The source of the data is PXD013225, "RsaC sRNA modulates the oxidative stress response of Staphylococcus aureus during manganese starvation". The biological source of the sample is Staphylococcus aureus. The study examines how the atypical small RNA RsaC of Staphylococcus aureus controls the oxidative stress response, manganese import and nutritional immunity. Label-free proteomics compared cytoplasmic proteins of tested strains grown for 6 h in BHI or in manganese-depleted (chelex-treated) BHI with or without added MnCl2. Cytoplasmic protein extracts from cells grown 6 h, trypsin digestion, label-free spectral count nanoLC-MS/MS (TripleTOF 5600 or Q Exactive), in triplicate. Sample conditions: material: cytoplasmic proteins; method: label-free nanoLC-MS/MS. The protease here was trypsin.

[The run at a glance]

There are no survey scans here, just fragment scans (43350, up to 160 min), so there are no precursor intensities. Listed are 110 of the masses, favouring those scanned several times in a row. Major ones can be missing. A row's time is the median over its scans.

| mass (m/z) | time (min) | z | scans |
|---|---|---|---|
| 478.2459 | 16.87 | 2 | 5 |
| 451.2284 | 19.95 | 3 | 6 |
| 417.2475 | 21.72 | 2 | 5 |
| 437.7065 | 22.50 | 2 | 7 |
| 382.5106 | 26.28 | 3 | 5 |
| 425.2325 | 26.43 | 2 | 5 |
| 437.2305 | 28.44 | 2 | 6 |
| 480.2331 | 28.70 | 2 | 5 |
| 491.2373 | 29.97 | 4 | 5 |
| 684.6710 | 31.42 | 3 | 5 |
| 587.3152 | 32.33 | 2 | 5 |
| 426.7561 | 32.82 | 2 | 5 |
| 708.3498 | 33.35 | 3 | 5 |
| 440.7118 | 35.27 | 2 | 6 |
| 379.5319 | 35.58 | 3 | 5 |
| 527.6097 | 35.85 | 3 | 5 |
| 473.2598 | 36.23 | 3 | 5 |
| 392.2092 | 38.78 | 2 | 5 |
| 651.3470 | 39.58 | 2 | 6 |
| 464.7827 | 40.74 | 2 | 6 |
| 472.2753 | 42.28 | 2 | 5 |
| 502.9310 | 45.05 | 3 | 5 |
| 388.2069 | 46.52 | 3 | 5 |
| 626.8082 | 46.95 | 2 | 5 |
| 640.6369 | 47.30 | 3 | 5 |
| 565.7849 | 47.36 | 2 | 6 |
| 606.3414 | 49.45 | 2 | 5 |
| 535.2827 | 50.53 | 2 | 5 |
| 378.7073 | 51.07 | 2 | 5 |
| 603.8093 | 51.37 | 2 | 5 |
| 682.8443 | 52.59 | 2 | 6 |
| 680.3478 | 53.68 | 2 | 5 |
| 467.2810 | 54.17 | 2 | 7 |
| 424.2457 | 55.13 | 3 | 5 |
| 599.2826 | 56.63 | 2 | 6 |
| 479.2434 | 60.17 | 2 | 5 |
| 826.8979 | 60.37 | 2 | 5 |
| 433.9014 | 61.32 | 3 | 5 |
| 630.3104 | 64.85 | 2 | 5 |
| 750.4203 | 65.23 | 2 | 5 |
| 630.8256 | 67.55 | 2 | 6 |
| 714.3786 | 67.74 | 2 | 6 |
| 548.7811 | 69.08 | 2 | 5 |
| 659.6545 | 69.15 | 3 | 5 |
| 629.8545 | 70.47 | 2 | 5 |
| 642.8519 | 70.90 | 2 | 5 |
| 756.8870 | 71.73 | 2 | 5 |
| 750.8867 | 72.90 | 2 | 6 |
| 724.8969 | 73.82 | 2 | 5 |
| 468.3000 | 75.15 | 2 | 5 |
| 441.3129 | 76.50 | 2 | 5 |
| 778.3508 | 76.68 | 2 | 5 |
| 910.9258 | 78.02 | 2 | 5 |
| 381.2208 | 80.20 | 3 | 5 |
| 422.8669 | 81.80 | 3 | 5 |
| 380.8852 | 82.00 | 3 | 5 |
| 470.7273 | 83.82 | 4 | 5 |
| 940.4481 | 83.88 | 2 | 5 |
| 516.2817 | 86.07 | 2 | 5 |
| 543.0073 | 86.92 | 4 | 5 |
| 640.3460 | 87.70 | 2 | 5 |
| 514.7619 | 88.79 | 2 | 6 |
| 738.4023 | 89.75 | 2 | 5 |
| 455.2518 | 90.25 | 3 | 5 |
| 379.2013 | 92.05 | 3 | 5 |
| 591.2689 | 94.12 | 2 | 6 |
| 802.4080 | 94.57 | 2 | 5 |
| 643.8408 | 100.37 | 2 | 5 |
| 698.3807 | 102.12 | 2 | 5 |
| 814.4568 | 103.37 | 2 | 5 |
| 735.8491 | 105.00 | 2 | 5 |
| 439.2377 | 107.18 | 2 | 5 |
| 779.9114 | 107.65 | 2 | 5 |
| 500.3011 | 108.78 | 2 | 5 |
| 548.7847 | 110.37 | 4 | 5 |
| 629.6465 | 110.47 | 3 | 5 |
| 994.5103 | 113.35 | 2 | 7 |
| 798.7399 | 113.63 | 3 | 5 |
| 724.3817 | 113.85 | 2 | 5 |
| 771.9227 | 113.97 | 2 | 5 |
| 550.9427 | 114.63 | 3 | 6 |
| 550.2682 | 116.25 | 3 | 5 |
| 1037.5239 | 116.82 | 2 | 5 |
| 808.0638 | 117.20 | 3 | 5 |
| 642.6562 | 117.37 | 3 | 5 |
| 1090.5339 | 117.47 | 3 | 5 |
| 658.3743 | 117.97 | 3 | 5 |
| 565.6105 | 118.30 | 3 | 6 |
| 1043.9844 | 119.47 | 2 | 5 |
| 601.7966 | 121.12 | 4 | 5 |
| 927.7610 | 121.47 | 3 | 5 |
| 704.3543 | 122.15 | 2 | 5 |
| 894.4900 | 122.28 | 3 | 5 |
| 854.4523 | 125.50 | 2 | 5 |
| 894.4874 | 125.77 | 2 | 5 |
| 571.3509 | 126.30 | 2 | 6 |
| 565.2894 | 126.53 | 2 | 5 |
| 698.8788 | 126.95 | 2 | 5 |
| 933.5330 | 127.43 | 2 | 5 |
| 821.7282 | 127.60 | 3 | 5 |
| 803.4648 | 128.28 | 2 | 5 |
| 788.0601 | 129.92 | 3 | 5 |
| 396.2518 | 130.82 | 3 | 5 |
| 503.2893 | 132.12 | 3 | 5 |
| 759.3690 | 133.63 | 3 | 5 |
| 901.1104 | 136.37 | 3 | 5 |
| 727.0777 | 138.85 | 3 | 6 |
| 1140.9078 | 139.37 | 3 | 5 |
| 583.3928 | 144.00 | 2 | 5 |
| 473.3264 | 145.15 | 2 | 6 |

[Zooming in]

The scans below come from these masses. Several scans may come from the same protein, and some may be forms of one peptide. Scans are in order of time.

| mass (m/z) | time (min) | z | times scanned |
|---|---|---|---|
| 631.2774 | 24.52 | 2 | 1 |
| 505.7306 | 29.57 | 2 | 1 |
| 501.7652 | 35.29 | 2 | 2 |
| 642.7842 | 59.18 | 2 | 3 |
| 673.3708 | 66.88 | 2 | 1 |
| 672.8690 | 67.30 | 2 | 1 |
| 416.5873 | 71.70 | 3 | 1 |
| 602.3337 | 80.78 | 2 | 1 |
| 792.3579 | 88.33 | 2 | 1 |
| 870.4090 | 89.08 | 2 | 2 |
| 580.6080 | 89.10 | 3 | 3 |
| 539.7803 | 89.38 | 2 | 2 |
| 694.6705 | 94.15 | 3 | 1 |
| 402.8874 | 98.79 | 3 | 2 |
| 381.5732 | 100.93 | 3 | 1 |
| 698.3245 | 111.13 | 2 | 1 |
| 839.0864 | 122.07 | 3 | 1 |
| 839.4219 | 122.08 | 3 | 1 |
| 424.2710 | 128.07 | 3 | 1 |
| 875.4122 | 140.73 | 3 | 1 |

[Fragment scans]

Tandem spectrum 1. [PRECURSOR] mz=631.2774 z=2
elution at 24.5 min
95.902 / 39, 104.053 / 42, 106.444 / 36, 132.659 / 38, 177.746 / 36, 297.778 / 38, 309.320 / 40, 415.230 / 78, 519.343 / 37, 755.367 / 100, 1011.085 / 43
ID: MNSSSPENPNGK
Reliability: 0.60
Explained peaks:
104.05 → imm M
415.23 → y4
755.37 → y7

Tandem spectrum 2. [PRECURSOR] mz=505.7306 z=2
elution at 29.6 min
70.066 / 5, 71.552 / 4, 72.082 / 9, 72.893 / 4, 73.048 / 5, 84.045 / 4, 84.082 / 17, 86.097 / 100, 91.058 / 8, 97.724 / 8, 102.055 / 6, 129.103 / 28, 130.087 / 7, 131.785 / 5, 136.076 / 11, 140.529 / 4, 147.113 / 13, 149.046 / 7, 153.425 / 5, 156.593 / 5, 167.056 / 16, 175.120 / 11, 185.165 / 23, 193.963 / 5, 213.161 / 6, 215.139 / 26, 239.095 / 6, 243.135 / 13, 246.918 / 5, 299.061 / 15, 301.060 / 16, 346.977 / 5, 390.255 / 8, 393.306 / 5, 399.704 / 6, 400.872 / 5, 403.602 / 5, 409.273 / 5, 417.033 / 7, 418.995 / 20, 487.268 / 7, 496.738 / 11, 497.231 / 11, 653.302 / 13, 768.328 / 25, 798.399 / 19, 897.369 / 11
ID: IEDSNYNR
Reliability: 0.95
Explained peaks:
84.05 → imm E-H2O
86.10 → imm L/I
102.06 → imm E
136.08 → imm Y
175.12 → y1
215.14 → a2
243.14 → b2
653.30 → y5
768.33 → y6
897.37 → y7

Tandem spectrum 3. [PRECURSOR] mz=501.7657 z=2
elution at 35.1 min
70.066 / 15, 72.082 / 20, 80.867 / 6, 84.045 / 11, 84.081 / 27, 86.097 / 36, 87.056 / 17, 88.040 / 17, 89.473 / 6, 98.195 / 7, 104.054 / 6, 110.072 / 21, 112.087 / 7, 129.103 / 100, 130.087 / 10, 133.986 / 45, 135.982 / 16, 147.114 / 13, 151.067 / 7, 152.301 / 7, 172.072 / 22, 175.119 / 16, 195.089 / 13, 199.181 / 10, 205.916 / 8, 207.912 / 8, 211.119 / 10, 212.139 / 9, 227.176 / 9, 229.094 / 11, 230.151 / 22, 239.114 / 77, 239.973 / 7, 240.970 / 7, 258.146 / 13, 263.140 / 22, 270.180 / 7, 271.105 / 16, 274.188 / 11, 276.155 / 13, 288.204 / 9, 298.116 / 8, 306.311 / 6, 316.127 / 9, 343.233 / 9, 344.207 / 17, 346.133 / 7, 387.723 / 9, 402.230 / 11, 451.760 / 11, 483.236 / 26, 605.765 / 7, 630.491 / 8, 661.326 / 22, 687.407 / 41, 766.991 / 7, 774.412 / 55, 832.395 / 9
ID: NGGSPSSGLVK
Reliability: 0.90
Explained peaks:
70.07 → imm P
72.08 → imm V
84.08 → imm K-NH3
86.10 → imm L/I
87.06 → a1
129.10 → y1-H2O
130.09 → y1-NH3
147.11 → y1
172.07 → b2
229.09 → b3
258.15 → internal SGL
270.18 → internal GLV
298.12 → b4-H2O
316.13 → b4
344.21 → y7(2+)
387.72 → y8(2+)
687.41 → y7

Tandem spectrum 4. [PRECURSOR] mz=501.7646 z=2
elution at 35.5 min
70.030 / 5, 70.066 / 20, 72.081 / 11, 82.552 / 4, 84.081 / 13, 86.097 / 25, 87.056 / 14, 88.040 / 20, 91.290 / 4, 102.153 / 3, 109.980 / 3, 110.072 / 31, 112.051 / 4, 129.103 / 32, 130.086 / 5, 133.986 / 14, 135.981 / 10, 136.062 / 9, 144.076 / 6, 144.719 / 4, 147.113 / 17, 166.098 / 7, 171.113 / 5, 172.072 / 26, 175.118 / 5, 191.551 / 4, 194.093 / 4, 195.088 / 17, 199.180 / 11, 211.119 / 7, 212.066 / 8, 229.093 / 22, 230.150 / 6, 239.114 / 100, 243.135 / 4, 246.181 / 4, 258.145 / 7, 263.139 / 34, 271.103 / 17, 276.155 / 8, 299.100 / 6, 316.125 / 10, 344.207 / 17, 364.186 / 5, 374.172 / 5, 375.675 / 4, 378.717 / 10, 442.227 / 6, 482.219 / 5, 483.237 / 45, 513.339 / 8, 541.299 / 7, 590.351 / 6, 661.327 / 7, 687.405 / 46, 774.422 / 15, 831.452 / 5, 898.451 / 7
The same precursor as scan 3 and at about the same time. The peaks in common include scan 3's b2, b3, b4, y1, y7 and y7(2+).
ID: NGGSPSSGLVK
Reliability: 0.99
Explained peaks:
70.07 → imm P
72.08 → imm V
84.08 → imm K-NH3
86.10 → imm L/I
87.06 → a1
129.10 → y1-H2O
130.09 → y1-NH3
144.08 → a2
147.11 → y1
172.07 → b2
212.07 → b3-NH3
229.09 → b3
246.18 → y2
258.15 → internal SGL
299.10 → b4-NH3
316.13 → b4
344.21 → y7(2+)
378.72 → y8-H2O(2+)
442.23 → internal PSSGL
541.30 → internal PSSGLV
590.35 → y6
687.41 → y7
831.45 → y9

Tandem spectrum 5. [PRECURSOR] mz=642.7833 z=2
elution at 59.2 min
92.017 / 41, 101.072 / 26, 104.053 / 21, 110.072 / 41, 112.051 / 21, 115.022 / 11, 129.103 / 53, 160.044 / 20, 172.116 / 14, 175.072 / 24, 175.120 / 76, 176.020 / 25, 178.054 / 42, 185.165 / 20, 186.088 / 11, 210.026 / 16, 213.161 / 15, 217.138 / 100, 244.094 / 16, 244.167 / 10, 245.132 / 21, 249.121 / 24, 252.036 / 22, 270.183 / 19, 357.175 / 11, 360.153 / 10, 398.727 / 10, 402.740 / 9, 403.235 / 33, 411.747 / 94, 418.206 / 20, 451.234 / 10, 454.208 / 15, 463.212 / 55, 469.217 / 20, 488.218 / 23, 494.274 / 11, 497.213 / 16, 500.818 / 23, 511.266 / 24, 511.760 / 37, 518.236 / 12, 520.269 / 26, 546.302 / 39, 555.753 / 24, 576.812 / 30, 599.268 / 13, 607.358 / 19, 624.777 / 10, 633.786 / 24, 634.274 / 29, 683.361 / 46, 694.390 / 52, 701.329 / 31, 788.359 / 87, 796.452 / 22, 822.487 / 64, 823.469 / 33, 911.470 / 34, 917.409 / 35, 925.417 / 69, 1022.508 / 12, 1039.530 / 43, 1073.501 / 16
ID: SSGQHSSYFER
Reliability: 0.99
Explained peaks:
101.07 → imm Q
110.07 → imm H
175.07 → b2
175.12 → y1
360.15 → b4
451.23 → y3
454.21 → y7-H2O(2+)
463.21 → y7(2+)
469.22 → a5
497.21 → b5
518.24 → y8-H2O(2+)
555.75 → y9(2+)
599.27 → y10(2+)
633.79 → p-H2O(2+)
634.27 → p-NH3(2+)
701.33 → y5
788.36 → y6
925.42 → y7

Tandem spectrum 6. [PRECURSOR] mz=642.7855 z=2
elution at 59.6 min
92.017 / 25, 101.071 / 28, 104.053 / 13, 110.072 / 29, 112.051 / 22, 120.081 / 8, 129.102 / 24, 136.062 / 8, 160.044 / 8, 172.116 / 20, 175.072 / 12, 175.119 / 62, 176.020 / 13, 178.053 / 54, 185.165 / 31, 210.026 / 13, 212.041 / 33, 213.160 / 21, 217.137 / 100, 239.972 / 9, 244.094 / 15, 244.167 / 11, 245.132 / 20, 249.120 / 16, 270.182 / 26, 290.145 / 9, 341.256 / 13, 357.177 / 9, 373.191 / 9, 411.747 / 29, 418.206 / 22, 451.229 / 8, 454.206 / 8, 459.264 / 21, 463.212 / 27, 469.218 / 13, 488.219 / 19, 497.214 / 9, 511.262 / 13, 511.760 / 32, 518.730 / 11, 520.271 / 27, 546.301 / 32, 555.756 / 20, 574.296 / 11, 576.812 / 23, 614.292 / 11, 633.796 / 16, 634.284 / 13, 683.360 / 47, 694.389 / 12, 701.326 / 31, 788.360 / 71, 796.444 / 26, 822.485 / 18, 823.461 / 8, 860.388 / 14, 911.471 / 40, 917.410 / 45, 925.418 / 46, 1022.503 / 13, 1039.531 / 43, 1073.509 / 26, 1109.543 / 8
Same precursor as scan 5 and at about the same time. Shared peaks include scan 5's b5, y1, y3, y5, y6, y7, y7(2+) and y9(2+).
ID: SSGQHSSYFER
Reliability: 0.99
Explained peaks:
101.07 → imm Q
110.07 → imm H
120.08 → imm F
175.07 → b2
175.12 → y1
451.23 → y3
454.21 → y7-H2O(2+)
463.21 → y7(2+)
469.22 → a5
497.21 → b5
518.73 → y8-NH3(2+)
555.76 → y9(2+)
614.29 → y4
701.33 → y5
788.36 → y6
925.42 → y7

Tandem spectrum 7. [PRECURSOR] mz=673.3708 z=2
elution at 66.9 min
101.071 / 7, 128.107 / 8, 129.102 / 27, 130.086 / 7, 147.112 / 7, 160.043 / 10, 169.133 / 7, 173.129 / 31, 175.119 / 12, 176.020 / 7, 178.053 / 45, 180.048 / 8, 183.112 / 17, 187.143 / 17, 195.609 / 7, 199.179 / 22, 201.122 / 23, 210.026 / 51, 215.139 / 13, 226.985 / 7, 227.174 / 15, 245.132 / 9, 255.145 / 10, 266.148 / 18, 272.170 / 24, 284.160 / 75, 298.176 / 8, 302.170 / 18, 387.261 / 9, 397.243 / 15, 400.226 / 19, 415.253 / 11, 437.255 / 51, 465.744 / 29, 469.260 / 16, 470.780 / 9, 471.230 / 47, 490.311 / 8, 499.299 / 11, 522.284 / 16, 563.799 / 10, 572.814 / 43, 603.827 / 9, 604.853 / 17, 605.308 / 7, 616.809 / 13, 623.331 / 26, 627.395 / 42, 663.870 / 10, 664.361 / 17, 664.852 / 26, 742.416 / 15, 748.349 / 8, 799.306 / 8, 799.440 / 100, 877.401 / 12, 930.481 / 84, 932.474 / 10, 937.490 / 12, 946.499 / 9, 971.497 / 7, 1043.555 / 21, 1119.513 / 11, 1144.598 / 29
ID: VTTLMGDKVQPR selected as M+1
Reliability: 0.99
Explained peaks:
101.07 → imm Q
173.13 → a2
175.12 → y1
183.11 → b2-H2O
187.14 → internal TL-CO
201.12 → b2
215.14 → internal TL
245.13 → internal LM
255.15 → y2-NH3
272.17 → y2
284.16 → b3-H2O
302.17 → b3
387.26 → a4
397.24 → b4-H2O
400.23 → y3
415.25 → b4
465.74 → y8(2+)
499.30 → y4
522.28 → y9(2+)
563.80 → y10-H2O(2+)
572.81 → y10(2+)
623.33 → y11(2+)
627.40 → y5
663.87 → p-H2O(2+)
664.36 → p-NH3(2+)
742.42 → y6
799.44 → y7
930.48 → y8
1043.56 → y9
1144.60 → y10

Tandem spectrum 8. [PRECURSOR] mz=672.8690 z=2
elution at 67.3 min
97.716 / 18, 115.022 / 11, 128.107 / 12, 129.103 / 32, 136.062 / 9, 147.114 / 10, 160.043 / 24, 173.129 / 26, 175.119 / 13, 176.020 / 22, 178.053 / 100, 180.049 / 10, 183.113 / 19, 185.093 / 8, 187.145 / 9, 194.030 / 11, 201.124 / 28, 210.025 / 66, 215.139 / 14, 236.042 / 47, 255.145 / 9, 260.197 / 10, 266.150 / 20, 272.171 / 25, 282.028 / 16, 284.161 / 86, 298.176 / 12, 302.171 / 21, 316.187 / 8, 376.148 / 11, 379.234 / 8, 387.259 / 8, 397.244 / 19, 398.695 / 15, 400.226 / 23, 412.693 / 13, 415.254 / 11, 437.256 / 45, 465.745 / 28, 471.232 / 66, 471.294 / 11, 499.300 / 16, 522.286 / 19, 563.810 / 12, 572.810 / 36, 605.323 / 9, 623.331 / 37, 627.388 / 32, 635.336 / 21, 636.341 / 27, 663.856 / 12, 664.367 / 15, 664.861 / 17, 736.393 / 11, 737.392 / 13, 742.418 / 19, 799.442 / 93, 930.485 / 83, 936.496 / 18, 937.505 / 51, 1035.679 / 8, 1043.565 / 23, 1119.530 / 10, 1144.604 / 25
ID: VTTLMGDKVQPR
Reliability: 0.99
Explained peaks:
173.13 → a2
175.12 → y1
183.11 → b2-H2O
187.15 → internal TL-CO
201.12 → b2
215.14 → internal TL
255.15 → y2-NH3
272.17 → y2
284.16 → b3-H2O
298.18 → internal TTL-H2O
302.17 → b3
316.19 → internal TTL
387.26 → a4
397.24 → b4-H2O
400.23 → y3
415.25 → b4
465.75 → y8(2+)
499.30 → y4
522.29 → y9(2+)
563.81 → y10-H2O(2+)
572.81 → y10(2+)
623.33 → y11(2+)
627.39 → y5
663.86 → p-H2O(2+)
742.42 → y6
799.44 → y7
930.49 → y8
1043.57 → y9
1144.60 → y10

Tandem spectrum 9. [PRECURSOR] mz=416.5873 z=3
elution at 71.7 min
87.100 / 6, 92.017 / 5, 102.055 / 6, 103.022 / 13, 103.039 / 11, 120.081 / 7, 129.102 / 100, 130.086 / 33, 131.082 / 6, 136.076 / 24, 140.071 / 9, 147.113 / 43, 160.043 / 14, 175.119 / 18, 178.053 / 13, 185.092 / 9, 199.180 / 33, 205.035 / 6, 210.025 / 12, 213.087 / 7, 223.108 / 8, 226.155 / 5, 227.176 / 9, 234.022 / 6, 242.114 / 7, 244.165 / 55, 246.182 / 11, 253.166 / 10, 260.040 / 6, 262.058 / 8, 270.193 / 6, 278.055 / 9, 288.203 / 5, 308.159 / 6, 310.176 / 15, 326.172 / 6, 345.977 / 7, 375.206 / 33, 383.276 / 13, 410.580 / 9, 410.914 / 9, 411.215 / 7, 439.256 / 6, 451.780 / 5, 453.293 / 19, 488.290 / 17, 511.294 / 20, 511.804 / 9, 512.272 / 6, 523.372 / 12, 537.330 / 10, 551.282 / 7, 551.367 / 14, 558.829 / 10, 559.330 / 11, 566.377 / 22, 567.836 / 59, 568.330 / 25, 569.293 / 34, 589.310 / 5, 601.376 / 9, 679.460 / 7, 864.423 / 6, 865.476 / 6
ID: LLRPAKGTTYK
Reliability: 0.99
Explained peaks:
129.10 → y1-H2O
130.09 → y1-NH3
136.08 → imm Y
147.11 → y1
199.18 → a2
227.18 → b2
310.18 → y2
383.28 → b3
410.58 → p-H2O(3+)
410.91 → p-NH3(3+)
453.29 → internal RPAK
511.29 → y9(2+)
512.27 → y4
523.37 → a5
551.28 → y5-H2O
551.37 → b5
558.83 → y10-H2O(2+)
559.33 → y10-H2O(2+) isotope
567.84 → y10(2+)
569.29 → y5
679.46 → b6
865.48 → y8

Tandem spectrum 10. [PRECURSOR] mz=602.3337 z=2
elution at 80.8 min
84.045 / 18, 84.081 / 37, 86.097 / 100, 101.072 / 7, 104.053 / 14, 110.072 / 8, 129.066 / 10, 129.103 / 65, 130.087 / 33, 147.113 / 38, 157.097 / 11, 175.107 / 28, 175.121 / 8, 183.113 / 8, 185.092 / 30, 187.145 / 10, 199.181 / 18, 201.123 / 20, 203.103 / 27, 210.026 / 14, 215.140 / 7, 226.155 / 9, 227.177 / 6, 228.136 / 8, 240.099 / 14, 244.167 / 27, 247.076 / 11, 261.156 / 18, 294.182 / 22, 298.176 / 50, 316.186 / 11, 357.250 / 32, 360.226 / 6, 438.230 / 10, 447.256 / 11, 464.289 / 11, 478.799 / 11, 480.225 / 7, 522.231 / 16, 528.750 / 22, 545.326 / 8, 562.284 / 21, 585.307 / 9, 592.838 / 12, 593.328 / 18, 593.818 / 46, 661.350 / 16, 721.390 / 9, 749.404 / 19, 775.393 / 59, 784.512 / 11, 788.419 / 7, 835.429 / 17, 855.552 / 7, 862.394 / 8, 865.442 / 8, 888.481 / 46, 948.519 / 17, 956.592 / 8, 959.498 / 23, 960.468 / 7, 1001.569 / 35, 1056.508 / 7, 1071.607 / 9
ID: TTLLNVDSVNK
Reliability: 0.99
Explained peaks:
84.08 → imm K-NH3
86.10 → imm L/I
129.10 → y1-H2O
130.09 → y1-NH3
147.11 → y1
175.11 → a2
185.09 → b2-H2O
187.15 → internal TL-CO
199.18 → internal LL-CO
203.10 → b2
215.14 → internal TL
227.18 → internal LL
228.14 → internal LN
261.16 → y2
298.18 → b3-H2O
316.19 → b3
360.23 → y3
447.26 → y4
562.28 → y5
593.33 → p-H2O(2+)
593.82 → p-NH3(2+)
661.35 → y6
775.39 → y7
888.48 → y8
1001.57 → y9
Another precursor seems to contribute: QQLNEQGIFK, charge 2, m/z 602.82; its peaks: y2 294.18, y4 464.29, y6 721.39, y7 835.43, y8 948.52

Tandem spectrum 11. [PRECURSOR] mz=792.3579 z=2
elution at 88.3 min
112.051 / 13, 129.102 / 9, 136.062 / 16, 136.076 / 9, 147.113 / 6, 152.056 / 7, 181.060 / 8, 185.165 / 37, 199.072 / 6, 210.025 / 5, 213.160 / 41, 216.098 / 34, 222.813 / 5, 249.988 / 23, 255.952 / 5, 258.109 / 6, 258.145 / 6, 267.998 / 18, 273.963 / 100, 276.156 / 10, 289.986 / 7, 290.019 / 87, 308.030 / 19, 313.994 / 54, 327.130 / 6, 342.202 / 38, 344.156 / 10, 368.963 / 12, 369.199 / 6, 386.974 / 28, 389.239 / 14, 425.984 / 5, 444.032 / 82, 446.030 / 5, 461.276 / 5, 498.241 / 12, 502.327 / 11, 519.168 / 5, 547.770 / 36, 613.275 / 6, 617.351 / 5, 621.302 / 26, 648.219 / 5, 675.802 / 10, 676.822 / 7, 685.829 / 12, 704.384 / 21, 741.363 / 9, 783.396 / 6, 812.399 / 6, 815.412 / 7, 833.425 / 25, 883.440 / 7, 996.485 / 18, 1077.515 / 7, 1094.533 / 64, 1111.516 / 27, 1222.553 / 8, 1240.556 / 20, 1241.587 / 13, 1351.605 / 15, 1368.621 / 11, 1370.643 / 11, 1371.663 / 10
ID: SQQEDYESDILEK
Reliability: 0.99
Explained peaks:
129.10 → y1-H2O
136.08 → imm Y
147.11 → y1
199.07 → b2-NH3
216.10 → b2
258.15 → y2-H2O
276.16 → y2
327.13 → b3-NH3
342.20 → internal DIL
344.16 → b3
389.24 → y3
502.33 → y4
617.35 → y5
675.80 → y11-H2O(2+)
704.38 → y6
815.41 → y7-H2O
833.43 → y7
996.49 → y8
1111.52 → y9
1222.55 → y10-H2O
1240.56 → y10
1368.62 → y11

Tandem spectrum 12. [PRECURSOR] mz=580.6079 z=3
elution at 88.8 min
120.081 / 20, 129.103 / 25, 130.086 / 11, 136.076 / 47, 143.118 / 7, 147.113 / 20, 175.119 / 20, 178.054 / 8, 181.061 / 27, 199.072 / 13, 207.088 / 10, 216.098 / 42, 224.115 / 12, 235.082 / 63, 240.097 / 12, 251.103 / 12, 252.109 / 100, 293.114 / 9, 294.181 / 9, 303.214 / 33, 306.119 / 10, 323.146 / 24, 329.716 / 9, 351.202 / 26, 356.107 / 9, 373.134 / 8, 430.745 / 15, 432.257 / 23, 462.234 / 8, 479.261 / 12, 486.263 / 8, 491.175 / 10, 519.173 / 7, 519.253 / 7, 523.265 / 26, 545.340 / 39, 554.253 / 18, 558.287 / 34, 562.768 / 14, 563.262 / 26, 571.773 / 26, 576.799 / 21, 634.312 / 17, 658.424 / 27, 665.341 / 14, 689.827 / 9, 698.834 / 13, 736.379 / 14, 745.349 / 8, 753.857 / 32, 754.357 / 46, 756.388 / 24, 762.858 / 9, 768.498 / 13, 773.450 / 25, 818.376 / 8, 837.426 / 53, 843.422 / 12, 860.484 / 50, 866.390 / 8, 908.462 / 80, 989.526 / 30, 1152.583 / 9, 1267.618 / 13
Relative to scan 11, this peptide measures about 156.10 Da heavier. The peaks in common include that scan's b2. Moved by the same mass: scan 11's y1 to 303.21 (y2 here), y2 to 432.26 (y3 here), y3 to 545.34 (y4 here), y4 to 658.42 (y5 here), y5 to 773.45 (y6 here).
ID: SQQEDYESDILEKR
Reliability: 0.99
Explained peaks:
136.08 → imm Y
175.12 → y1
199.07 → b2-NH3
216.10 → b2
303.21 → y2
329.72 → y5(2+)
373.13 → internal QED
430.75 → y7(2+)
432.26 → y3
486.26 → y8-H2O(2+)
545.34 → y4
576.80 → y9(2+)
634.31 → y10(2+)
658.42 → y5
689.83 → y11-H2O(2+)
698.83 → y11(2+)
753.86 → y12-H2O(2+)
754.36 → y12-NH3(2+)
762.86 → y12(2+)
773.45 → y6
818.38 → y13-NH3(2+)
860.48 → y7
989.53 → y8
1152.58 → y9
1267.62 → y10
Another precursor seems to contribute: GKVVLVTAMSPTPAGEGK, charge 3, m/z 581.32; its peaks: y1 147.11, y6 558.29, y8 756.39, b8 768.50, y9 843.42

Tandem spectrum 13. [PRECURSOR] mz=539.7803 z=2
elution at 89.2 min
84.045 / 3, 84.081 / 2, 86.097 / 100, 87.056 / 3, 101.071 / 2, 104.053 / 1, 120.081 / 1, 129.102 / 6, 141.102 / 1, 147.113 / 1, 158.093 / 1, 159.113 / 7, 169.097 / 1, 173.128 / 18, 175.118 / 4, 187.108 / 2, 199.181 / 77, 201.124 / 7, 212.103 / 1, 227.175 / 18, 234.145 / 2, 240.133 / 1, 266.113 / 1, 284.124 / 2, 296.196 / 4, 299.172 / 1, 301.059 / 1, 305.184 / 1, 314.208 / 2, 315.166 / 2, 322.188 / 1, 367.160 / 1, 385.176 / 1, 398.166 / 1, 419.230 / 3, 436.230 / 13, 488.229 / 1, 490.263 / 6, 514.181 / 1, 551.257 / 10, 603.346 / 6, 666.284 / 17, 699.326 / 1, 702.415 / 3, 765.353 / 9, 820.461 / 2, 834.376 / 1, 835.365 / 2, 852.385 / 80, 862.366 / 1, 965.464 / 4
ID: LISVDDNFR
Reliability: 0.99
Explained peaks:
86.10 → imm L/I
87.06 → imm N
120.08 → imm F
158.09 → y1-NH3
159.11 → internal SV-CO
169.10 → internal SV-H2O
173.13 → internal IS-CO
175.12 → y1
187.11 → internal SV
199.18 → a2
201.12 → internal IS
227.18 → b2
296.20 → b3-H2O
314.21 → b3
322.19 → y2
436.23 → y3
551.26 → y4
666.28 → y5
765.35 → y6
834.38 → y7-H2O
835.37 → y7-NH3
852.39 → y7
965.46 → y8

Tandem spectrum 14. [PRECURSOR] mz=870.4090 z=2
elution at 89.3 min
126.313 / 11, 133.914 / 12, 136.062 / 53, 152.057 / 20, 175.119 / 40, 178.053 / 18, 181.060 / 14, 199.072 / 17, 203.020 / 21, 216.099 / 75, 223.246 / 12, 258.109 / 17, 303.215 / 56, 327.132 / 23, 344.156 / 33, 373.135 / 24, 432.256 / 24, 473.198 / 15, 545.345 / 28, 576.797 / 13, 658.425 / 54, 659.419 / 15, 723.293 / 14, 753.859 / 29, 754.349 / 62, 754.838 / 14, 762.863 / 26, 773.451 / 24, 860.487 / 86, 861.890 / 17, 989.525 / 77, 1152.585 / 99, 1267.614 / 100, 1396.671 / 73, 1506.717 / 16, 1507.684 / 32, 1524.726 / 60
Same neutral mass as scan 12, in a different charge state. Shared peaks include that scan's y5, y6, y7, y8, y9, y9(2+), y10 and y12(2+).
ID: SQQEDYESDILEKR
Reliability: 0.99
Explained peaks:
175.12 → y1
199.07 → b2-NH3
216.10 → b2
258.11 → internal QE
303.22 → y2
327.13 → b3-NH3
344.16 → b3
373.14 → internal QED
432.26 → y3
473.20 → b4
545.35 → y4
576.80 → y9(2+)
658.43 → y5
753.86 → y12-H2O(2+)
754.35 → y12-NH3(2+)
762.86 → y12(2+)
773.45 → y6
860.49 → y7
861.89 → p-NH3(2+)
989.53 → y8
1152.59 → y9
1267.61 → y10
1396.67 → y11
1506.72 → y12-H2O
1507.68 → y12-NH3
1524.73 → y12

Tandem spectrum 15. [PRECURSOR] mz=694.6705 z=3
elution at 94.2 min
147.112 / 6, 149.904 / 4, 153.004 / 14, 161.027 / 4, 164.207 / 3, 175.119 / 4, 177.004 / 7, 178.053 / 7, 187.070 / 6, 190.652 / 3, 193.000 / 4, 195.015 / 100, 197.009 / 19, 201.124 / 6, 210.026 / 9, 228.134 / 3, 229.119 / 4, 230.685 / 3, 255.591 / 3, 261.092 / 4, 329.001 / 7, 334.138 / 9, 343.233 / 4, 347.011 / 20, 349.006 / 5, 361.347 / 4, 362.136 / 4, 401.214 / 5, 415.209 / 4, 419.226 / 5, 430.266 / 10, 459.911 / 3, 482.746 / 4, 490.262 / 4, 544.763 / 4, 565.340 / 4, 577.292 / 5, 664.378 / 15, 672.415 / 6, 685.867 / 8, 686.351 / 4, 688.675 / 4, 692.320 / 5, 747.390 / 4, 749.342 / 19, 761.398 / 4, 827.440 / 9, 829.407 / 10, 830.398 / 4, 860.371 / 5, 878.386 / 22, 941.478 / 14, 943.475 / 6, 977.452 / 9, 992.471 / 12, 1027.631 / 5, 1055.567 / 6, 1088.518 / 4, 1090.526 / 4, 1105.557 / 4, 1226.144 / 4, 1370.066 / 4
ID: NTEKNELYLVEGDSAGGSAK
Reliability: 0.99
Explained peaks:
147.11 → y1
201.12 → y2-NH3
401.21 → y5-H2O
415.21 → b7(2+)
419.23 → y5
490.26 → y6
544.76 → b9-NH3(2+)
577.29 → y7
688.68 → p-H2O(3+)
692.32 → y8
749.34 → y9
829.41 → b7
860.37 → y10-H2O
878.39 → y10
977.45 → y11
992.47 → b8
1088.52 → b9-NH3
1090.53 → y12
1105.56 → b9

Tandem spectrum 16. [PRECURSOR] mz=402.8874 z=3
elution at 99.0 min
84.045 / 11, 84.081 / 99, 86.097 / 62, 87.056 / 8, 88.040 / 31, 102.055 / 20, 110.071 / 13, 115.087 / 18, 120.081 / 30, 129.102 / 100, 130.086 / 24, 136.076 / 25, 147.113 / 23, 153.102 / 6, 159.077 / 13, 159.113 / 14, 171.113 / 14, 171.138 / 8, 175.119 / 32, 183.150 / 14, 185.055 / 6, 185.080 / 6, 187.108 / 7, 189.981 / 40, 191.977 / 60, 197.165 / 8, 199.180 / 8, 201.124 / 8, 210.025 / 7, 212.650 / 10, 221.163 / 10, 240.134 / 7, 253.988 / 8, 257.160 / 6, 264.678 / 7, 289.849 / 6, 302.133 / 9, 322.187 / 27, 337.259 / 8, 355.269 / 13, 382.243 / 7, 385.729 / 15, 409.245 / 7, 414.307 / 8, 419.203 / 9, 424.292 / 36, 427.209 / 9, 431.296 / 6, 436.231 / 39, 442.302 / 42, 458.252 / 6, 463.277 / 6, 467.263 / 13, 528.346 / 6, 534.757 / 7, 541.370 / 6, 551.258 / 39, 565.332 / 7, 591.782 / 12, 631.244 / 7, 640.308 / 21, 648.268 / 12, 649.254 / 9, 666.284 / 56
Relative to scan 13, the neutral mass is about 128.09 Da heavier. Recurring here: that scan's y1, y2, y3, y4 and y5. Moved by the same mass: scan 13's b2 to 355.27 (b3 here), b3 to 442.30 (b4 here).
ID: KLISVDDNFR
Reliability: 0.99
Explained peaks:
84.08 → imm K-NH3
86.10 → imm L/I
87.06 → imm N
88.04 → imm D
120.08 → imm F
175.12 → y1
212.65 → b4-H2O(2+)
302.13 → internal SVD
322.19 → y2
337.26 → b3-H2O
355.27 → b3
414.31 → a4
419.20 → y3-NH3
424.29 → b4-H2O
436.23 → y3
442.30 → b4
541.37 → b5
551.26 → y4
648.27 → y5-H2O
649.25 → y5-NH3
666.28 → y5

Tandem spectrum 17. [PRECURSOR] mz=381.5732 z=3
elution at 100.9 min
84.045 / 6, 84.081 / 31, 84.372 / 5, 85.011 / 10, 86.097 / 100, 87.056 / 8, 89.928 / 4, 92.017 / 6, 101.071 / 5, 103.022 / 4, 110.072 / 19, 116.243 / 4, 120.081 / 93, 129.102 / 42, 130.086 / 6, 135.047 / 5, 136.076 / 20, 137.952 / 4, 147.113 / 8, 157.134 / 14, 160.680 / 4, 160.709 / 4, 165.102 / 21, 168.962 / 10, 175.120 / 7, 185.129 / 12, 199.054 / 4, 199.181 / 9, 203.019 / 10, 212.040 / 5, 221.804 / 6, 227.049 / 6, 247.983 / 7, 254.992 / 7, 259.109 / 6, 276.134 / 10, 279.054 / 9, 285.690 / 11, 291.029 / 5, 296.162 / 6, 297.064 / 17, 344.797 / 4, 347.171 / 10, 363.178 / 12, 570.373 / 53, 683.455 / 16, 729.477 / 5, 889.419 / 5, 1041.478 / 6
ID: FQAILPLRGK
Reliability: 0.99
Explained peaks:
84.05 → imm Q-NH3
84.08 → imm K-NH3
86.10 → imm L/I
101.07 → imm Q
120.08 → imm F
129.10 → y1-H2O
130.09 → y1-NH3
147.11 → y1
157.13 → internal AI-CO
185.13 → internal AI
259.11 → b2-NH3
276.13 → b2
285.69 → y5(2+)
347.17 → b3
570.37 → y5
683.46 → y6

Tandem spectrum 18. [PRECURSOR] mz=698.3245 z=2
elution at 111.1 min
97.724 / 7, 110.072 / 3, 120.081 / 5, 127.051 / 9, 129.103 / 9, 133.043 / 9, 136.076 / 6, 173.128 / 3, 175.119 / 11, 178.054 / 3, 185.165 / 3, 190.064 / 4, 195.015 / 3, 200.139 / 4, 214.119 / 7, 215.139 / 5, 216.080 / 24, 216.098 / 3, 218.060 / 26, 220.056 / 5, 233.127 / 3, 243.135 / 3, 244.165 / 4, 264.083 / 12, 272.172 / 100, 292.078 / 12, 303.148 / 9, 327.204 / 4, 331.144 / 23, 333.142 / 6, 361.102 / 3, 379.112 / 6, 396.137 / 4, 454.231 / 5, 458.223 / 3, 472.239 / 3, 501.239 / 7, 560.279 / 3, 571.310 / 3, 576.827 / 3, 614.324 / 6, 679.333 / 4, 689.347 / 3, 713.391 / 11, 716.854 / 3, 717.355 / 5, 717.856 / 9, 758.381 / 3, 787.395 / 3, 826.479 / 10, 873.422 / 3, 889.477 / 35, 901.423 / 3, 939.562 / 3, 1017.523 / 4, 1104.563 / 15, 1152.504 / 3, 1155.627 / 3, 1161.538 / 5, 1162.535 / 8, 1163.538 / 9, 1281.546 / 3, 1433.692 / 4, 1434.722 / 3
ID: C[Carbamidomethyl]MSQPLFREDI
Reliability: 0.90
Explained peaks:
120.08 → imm F
133.04 → a1
264.08 → a2
292.08 → b2
361.10 → b3-H2O
379.11 → b3
679.33 → y5
758.38 → internal PLFRED
889.48 → y7
1017.52 → y8
1104.56 → y9
Another precursor seems to contribute: AAVDTLIVIPNDR, charge 2, m/z 698.89; its peaks: y1 175.12, b5 458.22, y4 501.24, b6 571.31, y5 614.32, y6 713.39, y7 826.48, y8 939.56, y10 1155.63

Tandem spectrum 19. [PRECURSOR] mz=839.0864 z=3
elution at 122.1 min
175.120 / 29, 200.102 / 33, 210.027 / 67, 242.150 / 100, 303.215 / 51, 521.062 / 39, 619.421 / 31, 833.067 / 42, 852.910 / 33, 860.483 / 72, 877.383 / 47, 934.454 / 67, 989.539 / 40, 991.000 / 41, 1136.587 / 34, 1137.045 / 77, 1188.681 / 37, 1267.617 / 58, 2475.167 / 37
ID: LQEYIKSQQEDYESDILEKR selected as M+1
Reliability: 0.90
Explained peaks:
175.12 → y1
242.15 → b2
303.22 → y2
833.07 → p-NH3(3+)
860.48 → y7
934.45 → y15(2+)
989.54 → y8
991.00 → y16(2+)
1137.05 → y18(2+)
1267.62 → y10

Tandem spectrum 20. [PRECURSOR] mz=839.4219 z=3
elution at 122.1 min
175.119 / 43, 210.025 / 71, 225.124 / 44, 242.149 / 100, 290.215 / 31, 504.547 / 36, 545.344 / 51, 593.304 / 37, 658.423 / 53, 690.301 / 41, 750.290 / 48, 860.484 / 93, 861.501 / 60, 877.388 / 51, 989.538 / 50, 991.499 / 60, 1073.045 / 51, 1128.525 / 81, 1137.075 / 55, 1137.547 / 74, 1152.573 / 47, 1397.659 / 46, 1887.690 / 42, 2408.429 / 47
ID: LQEYIKSQQEDYESDILEKR selected as M+2
Reliability: 0.70
Could also be: LQEYIKSQQ[Deamidated]EDYESDILEKR selected as M+1 (prob. 0.10)
Deamidation and a 13C precursor both add about 1 Da.
Explained peaks (top candidate):
175.12 → y1
225.12 → b2-NH3
242.15 → b2
545.34 → y4
658.42 → y5
860.48 → y7
989.54 → y8
1128.53 → y18-NH3(2+)
1152.57 → y9

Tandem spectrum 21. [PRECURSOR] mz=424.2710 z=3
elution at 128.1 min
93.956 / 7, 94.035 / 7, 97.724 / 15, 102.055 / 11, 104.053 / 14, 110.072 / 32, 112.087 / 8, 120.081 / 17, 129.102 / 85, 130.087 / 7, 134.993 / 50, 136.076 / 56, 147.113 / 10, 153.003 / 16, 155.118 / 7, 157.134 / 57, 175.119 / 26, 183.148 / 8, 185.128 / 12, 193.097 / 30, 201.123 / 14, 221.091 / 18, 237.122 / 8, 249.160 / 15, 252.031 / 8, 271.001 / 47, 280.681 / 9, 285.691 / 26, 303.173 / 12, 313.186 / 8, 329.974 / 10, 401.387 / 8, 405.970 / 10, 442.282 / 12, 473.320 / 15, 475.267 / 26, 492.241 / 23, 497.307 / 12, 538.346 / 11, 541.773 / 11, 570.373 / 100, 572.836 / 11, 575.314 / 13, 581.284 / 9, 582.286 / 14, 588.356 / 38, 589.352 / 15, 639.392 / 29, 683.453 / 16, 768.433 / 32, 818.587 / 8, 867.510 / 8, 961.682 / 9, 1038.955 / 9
Compared with scan 17, this peptide measures about 128.09 Da heavier. Shared peaks include scan 17's y1, y5, y5(2+) and y6. Moved by the same mass: that scan's b3 to 475.27 (b4 here).
ID: KFQAILPLRGK
Reliability: 0.99
Explained peaks:
112.09 → imm R-NH3
120.08 → imm F
129.10 → y1-H2O
130.09 → y1-NH3
147.11 → y1
285.69 → y5(2+)
313.19 → internal QAI
473.32 → y4
475.27 → b4
570.37 → y5
588.36 → b5
683.45 → y6
Another precursor seems to contribute: ALGYVETLLHR, charge 3, m/z 424.58; its peaks: y1 175.12, b2 185.13, y4 538.35, y5 639.39, y6 768.43, y7 867.51

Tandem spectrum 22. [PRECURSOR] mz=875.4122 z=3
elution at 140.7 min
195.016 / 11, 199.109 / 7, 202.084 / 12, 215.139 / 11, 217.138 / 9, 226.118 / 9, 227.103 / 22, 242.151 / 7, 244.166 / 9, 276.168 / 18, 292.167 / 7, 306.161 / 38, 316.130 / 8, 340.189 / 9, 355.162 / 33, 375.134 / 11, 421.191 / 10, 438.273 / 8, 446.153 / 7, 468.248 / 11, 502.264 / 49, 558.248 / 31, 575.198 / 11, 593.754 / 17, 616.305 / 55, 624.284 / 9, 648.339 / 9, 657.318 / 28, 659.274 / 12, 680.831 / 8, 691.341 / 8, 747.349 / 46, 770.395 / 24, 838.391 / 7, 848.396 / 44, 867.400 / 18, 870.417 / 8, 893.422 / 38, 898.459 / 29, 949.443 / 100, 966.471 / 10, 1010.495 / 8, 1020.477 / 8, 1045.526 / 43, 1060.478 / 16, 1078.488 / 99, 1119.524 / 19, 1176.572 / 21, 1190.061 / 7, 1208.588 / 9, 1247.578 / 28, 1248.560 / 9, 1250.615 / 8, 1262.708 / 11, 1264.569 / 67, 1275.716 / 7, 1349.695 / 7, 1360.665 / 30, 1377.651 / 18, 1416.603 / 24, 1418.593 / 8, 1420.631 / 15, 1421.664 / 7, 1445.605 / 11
ID: YKGLGEMNPEQLWETTMNPETR
Reliability: 0.99
Explained peaks:
199.11 → internal PE-CO
227.10 → internal PE
242.15 → internal QL
276.17 → y2
292.17 → b2
316.13 → internal WE
355.16 → internal PEQ
375.13 → internal EMN
468.25 → internal PEQL
502.26 → y4
616.31 → y5
648.34 → b6
680.83 → b12(2+)
747.35 → y6
838.39 → b14(2+)
848.40 → y7
893.42 → b8
949.44 → y8
1060.48 → y9-H2O
1078.49 → y9
1119.52 → b10
1247.58 → b11
1264.57 → y10
1360.67 → b12
1377.65 → y11

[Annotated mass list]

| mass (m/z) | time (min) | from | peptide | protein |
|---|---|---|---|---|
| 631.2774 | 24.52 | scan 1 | MNSSSPENPNGK (uncertain) | BCCT family transporter (A0AAU8WR25), if the peptide is right |
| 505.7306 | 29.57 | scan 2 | IEDSNYNR | parE |
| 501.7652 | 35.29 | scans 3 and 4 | NGGSPSSGLVK | parE |
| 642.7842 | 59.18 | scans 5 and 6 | SSGQHSSYFER | traP |
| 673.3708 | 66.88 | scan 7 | VTTLMGDKVQPR selected as M+1 | parE |
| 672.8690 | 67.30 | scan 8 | VTTLMGDKVQPR | parE |
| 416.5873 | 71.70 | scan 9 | LLRPAKGTTYK | traP |
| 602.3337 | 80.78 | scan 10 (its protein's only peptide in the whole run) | TTLLNVDSVNK | ABC transporter ATP-binding protein (A0AAN1ZPU5) (rests on one peptide) |
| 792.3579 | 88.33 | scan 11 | SQQEDYESDILEK | BCCT family transporter (A0AAU8WR25) |
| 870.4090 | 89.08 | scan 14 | SQQEDYESDILEKR | BCCT family transporter (A0AAU8WR25) |
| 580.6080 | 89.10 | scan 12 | SQQEDYESDILEKR | BCCT family transporter (A0AAU8WR25) |
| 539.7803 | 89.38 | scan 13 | LISVDDNFR | traP |
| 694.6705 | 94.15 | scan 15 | NTEKNELYLVEGDSAGGSAK | parE |
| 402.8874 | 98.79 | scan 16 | KLISVDDNFR | traP |
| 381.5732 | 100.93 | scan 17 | FQAILPLRGK | parE |
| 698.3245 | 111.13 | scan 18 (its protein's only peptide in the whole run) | C[Carbamidomethyl]MSQPLFREDI | arcA (rests on one peptide) |
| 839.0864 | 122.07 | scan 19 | LQEYIKSQQEDYESDILEKR selected as M+1 | BCCT family transporter (A0AAU8WR25) |
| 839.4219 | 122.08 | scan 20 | LQEYIKSQQEDYESDILEKR selected as M+2 (uncertain) | BCCT family transporter (A0AAU8WR25) |
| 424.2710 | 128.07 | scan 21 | KFQAILPLRGK | parE |
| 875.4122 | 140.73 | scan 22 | YKGLGEMNPEQLWETTMNPETR | parE |

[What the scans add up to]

- Scans 2, 3, 4, 7, 8, 15, 17, 21 and 22: 7 peptides of DNA topoisomerase 4 subunit B (parE, P0C1S7). These scans cover residues 147-157, 420-439, 445-455, 490-497, 577-598 and 615-626 of its 663 residues.
- Scans 5, 6, 9, 13 and 16: 4 peptides of Signal transduction protein TRAP (traP, Q7A2Q4). These scans cover residues 86-95, 105-115 and 150-160 of its 167 residues.
- Scans 11, 12, 14, 19 and 20: 3 peptides of BCCT family transporter (CNH36_07230, A0AAU8WR25). These scans cover residues 518-537 of its 548 residues. Scan 1 may belong here too.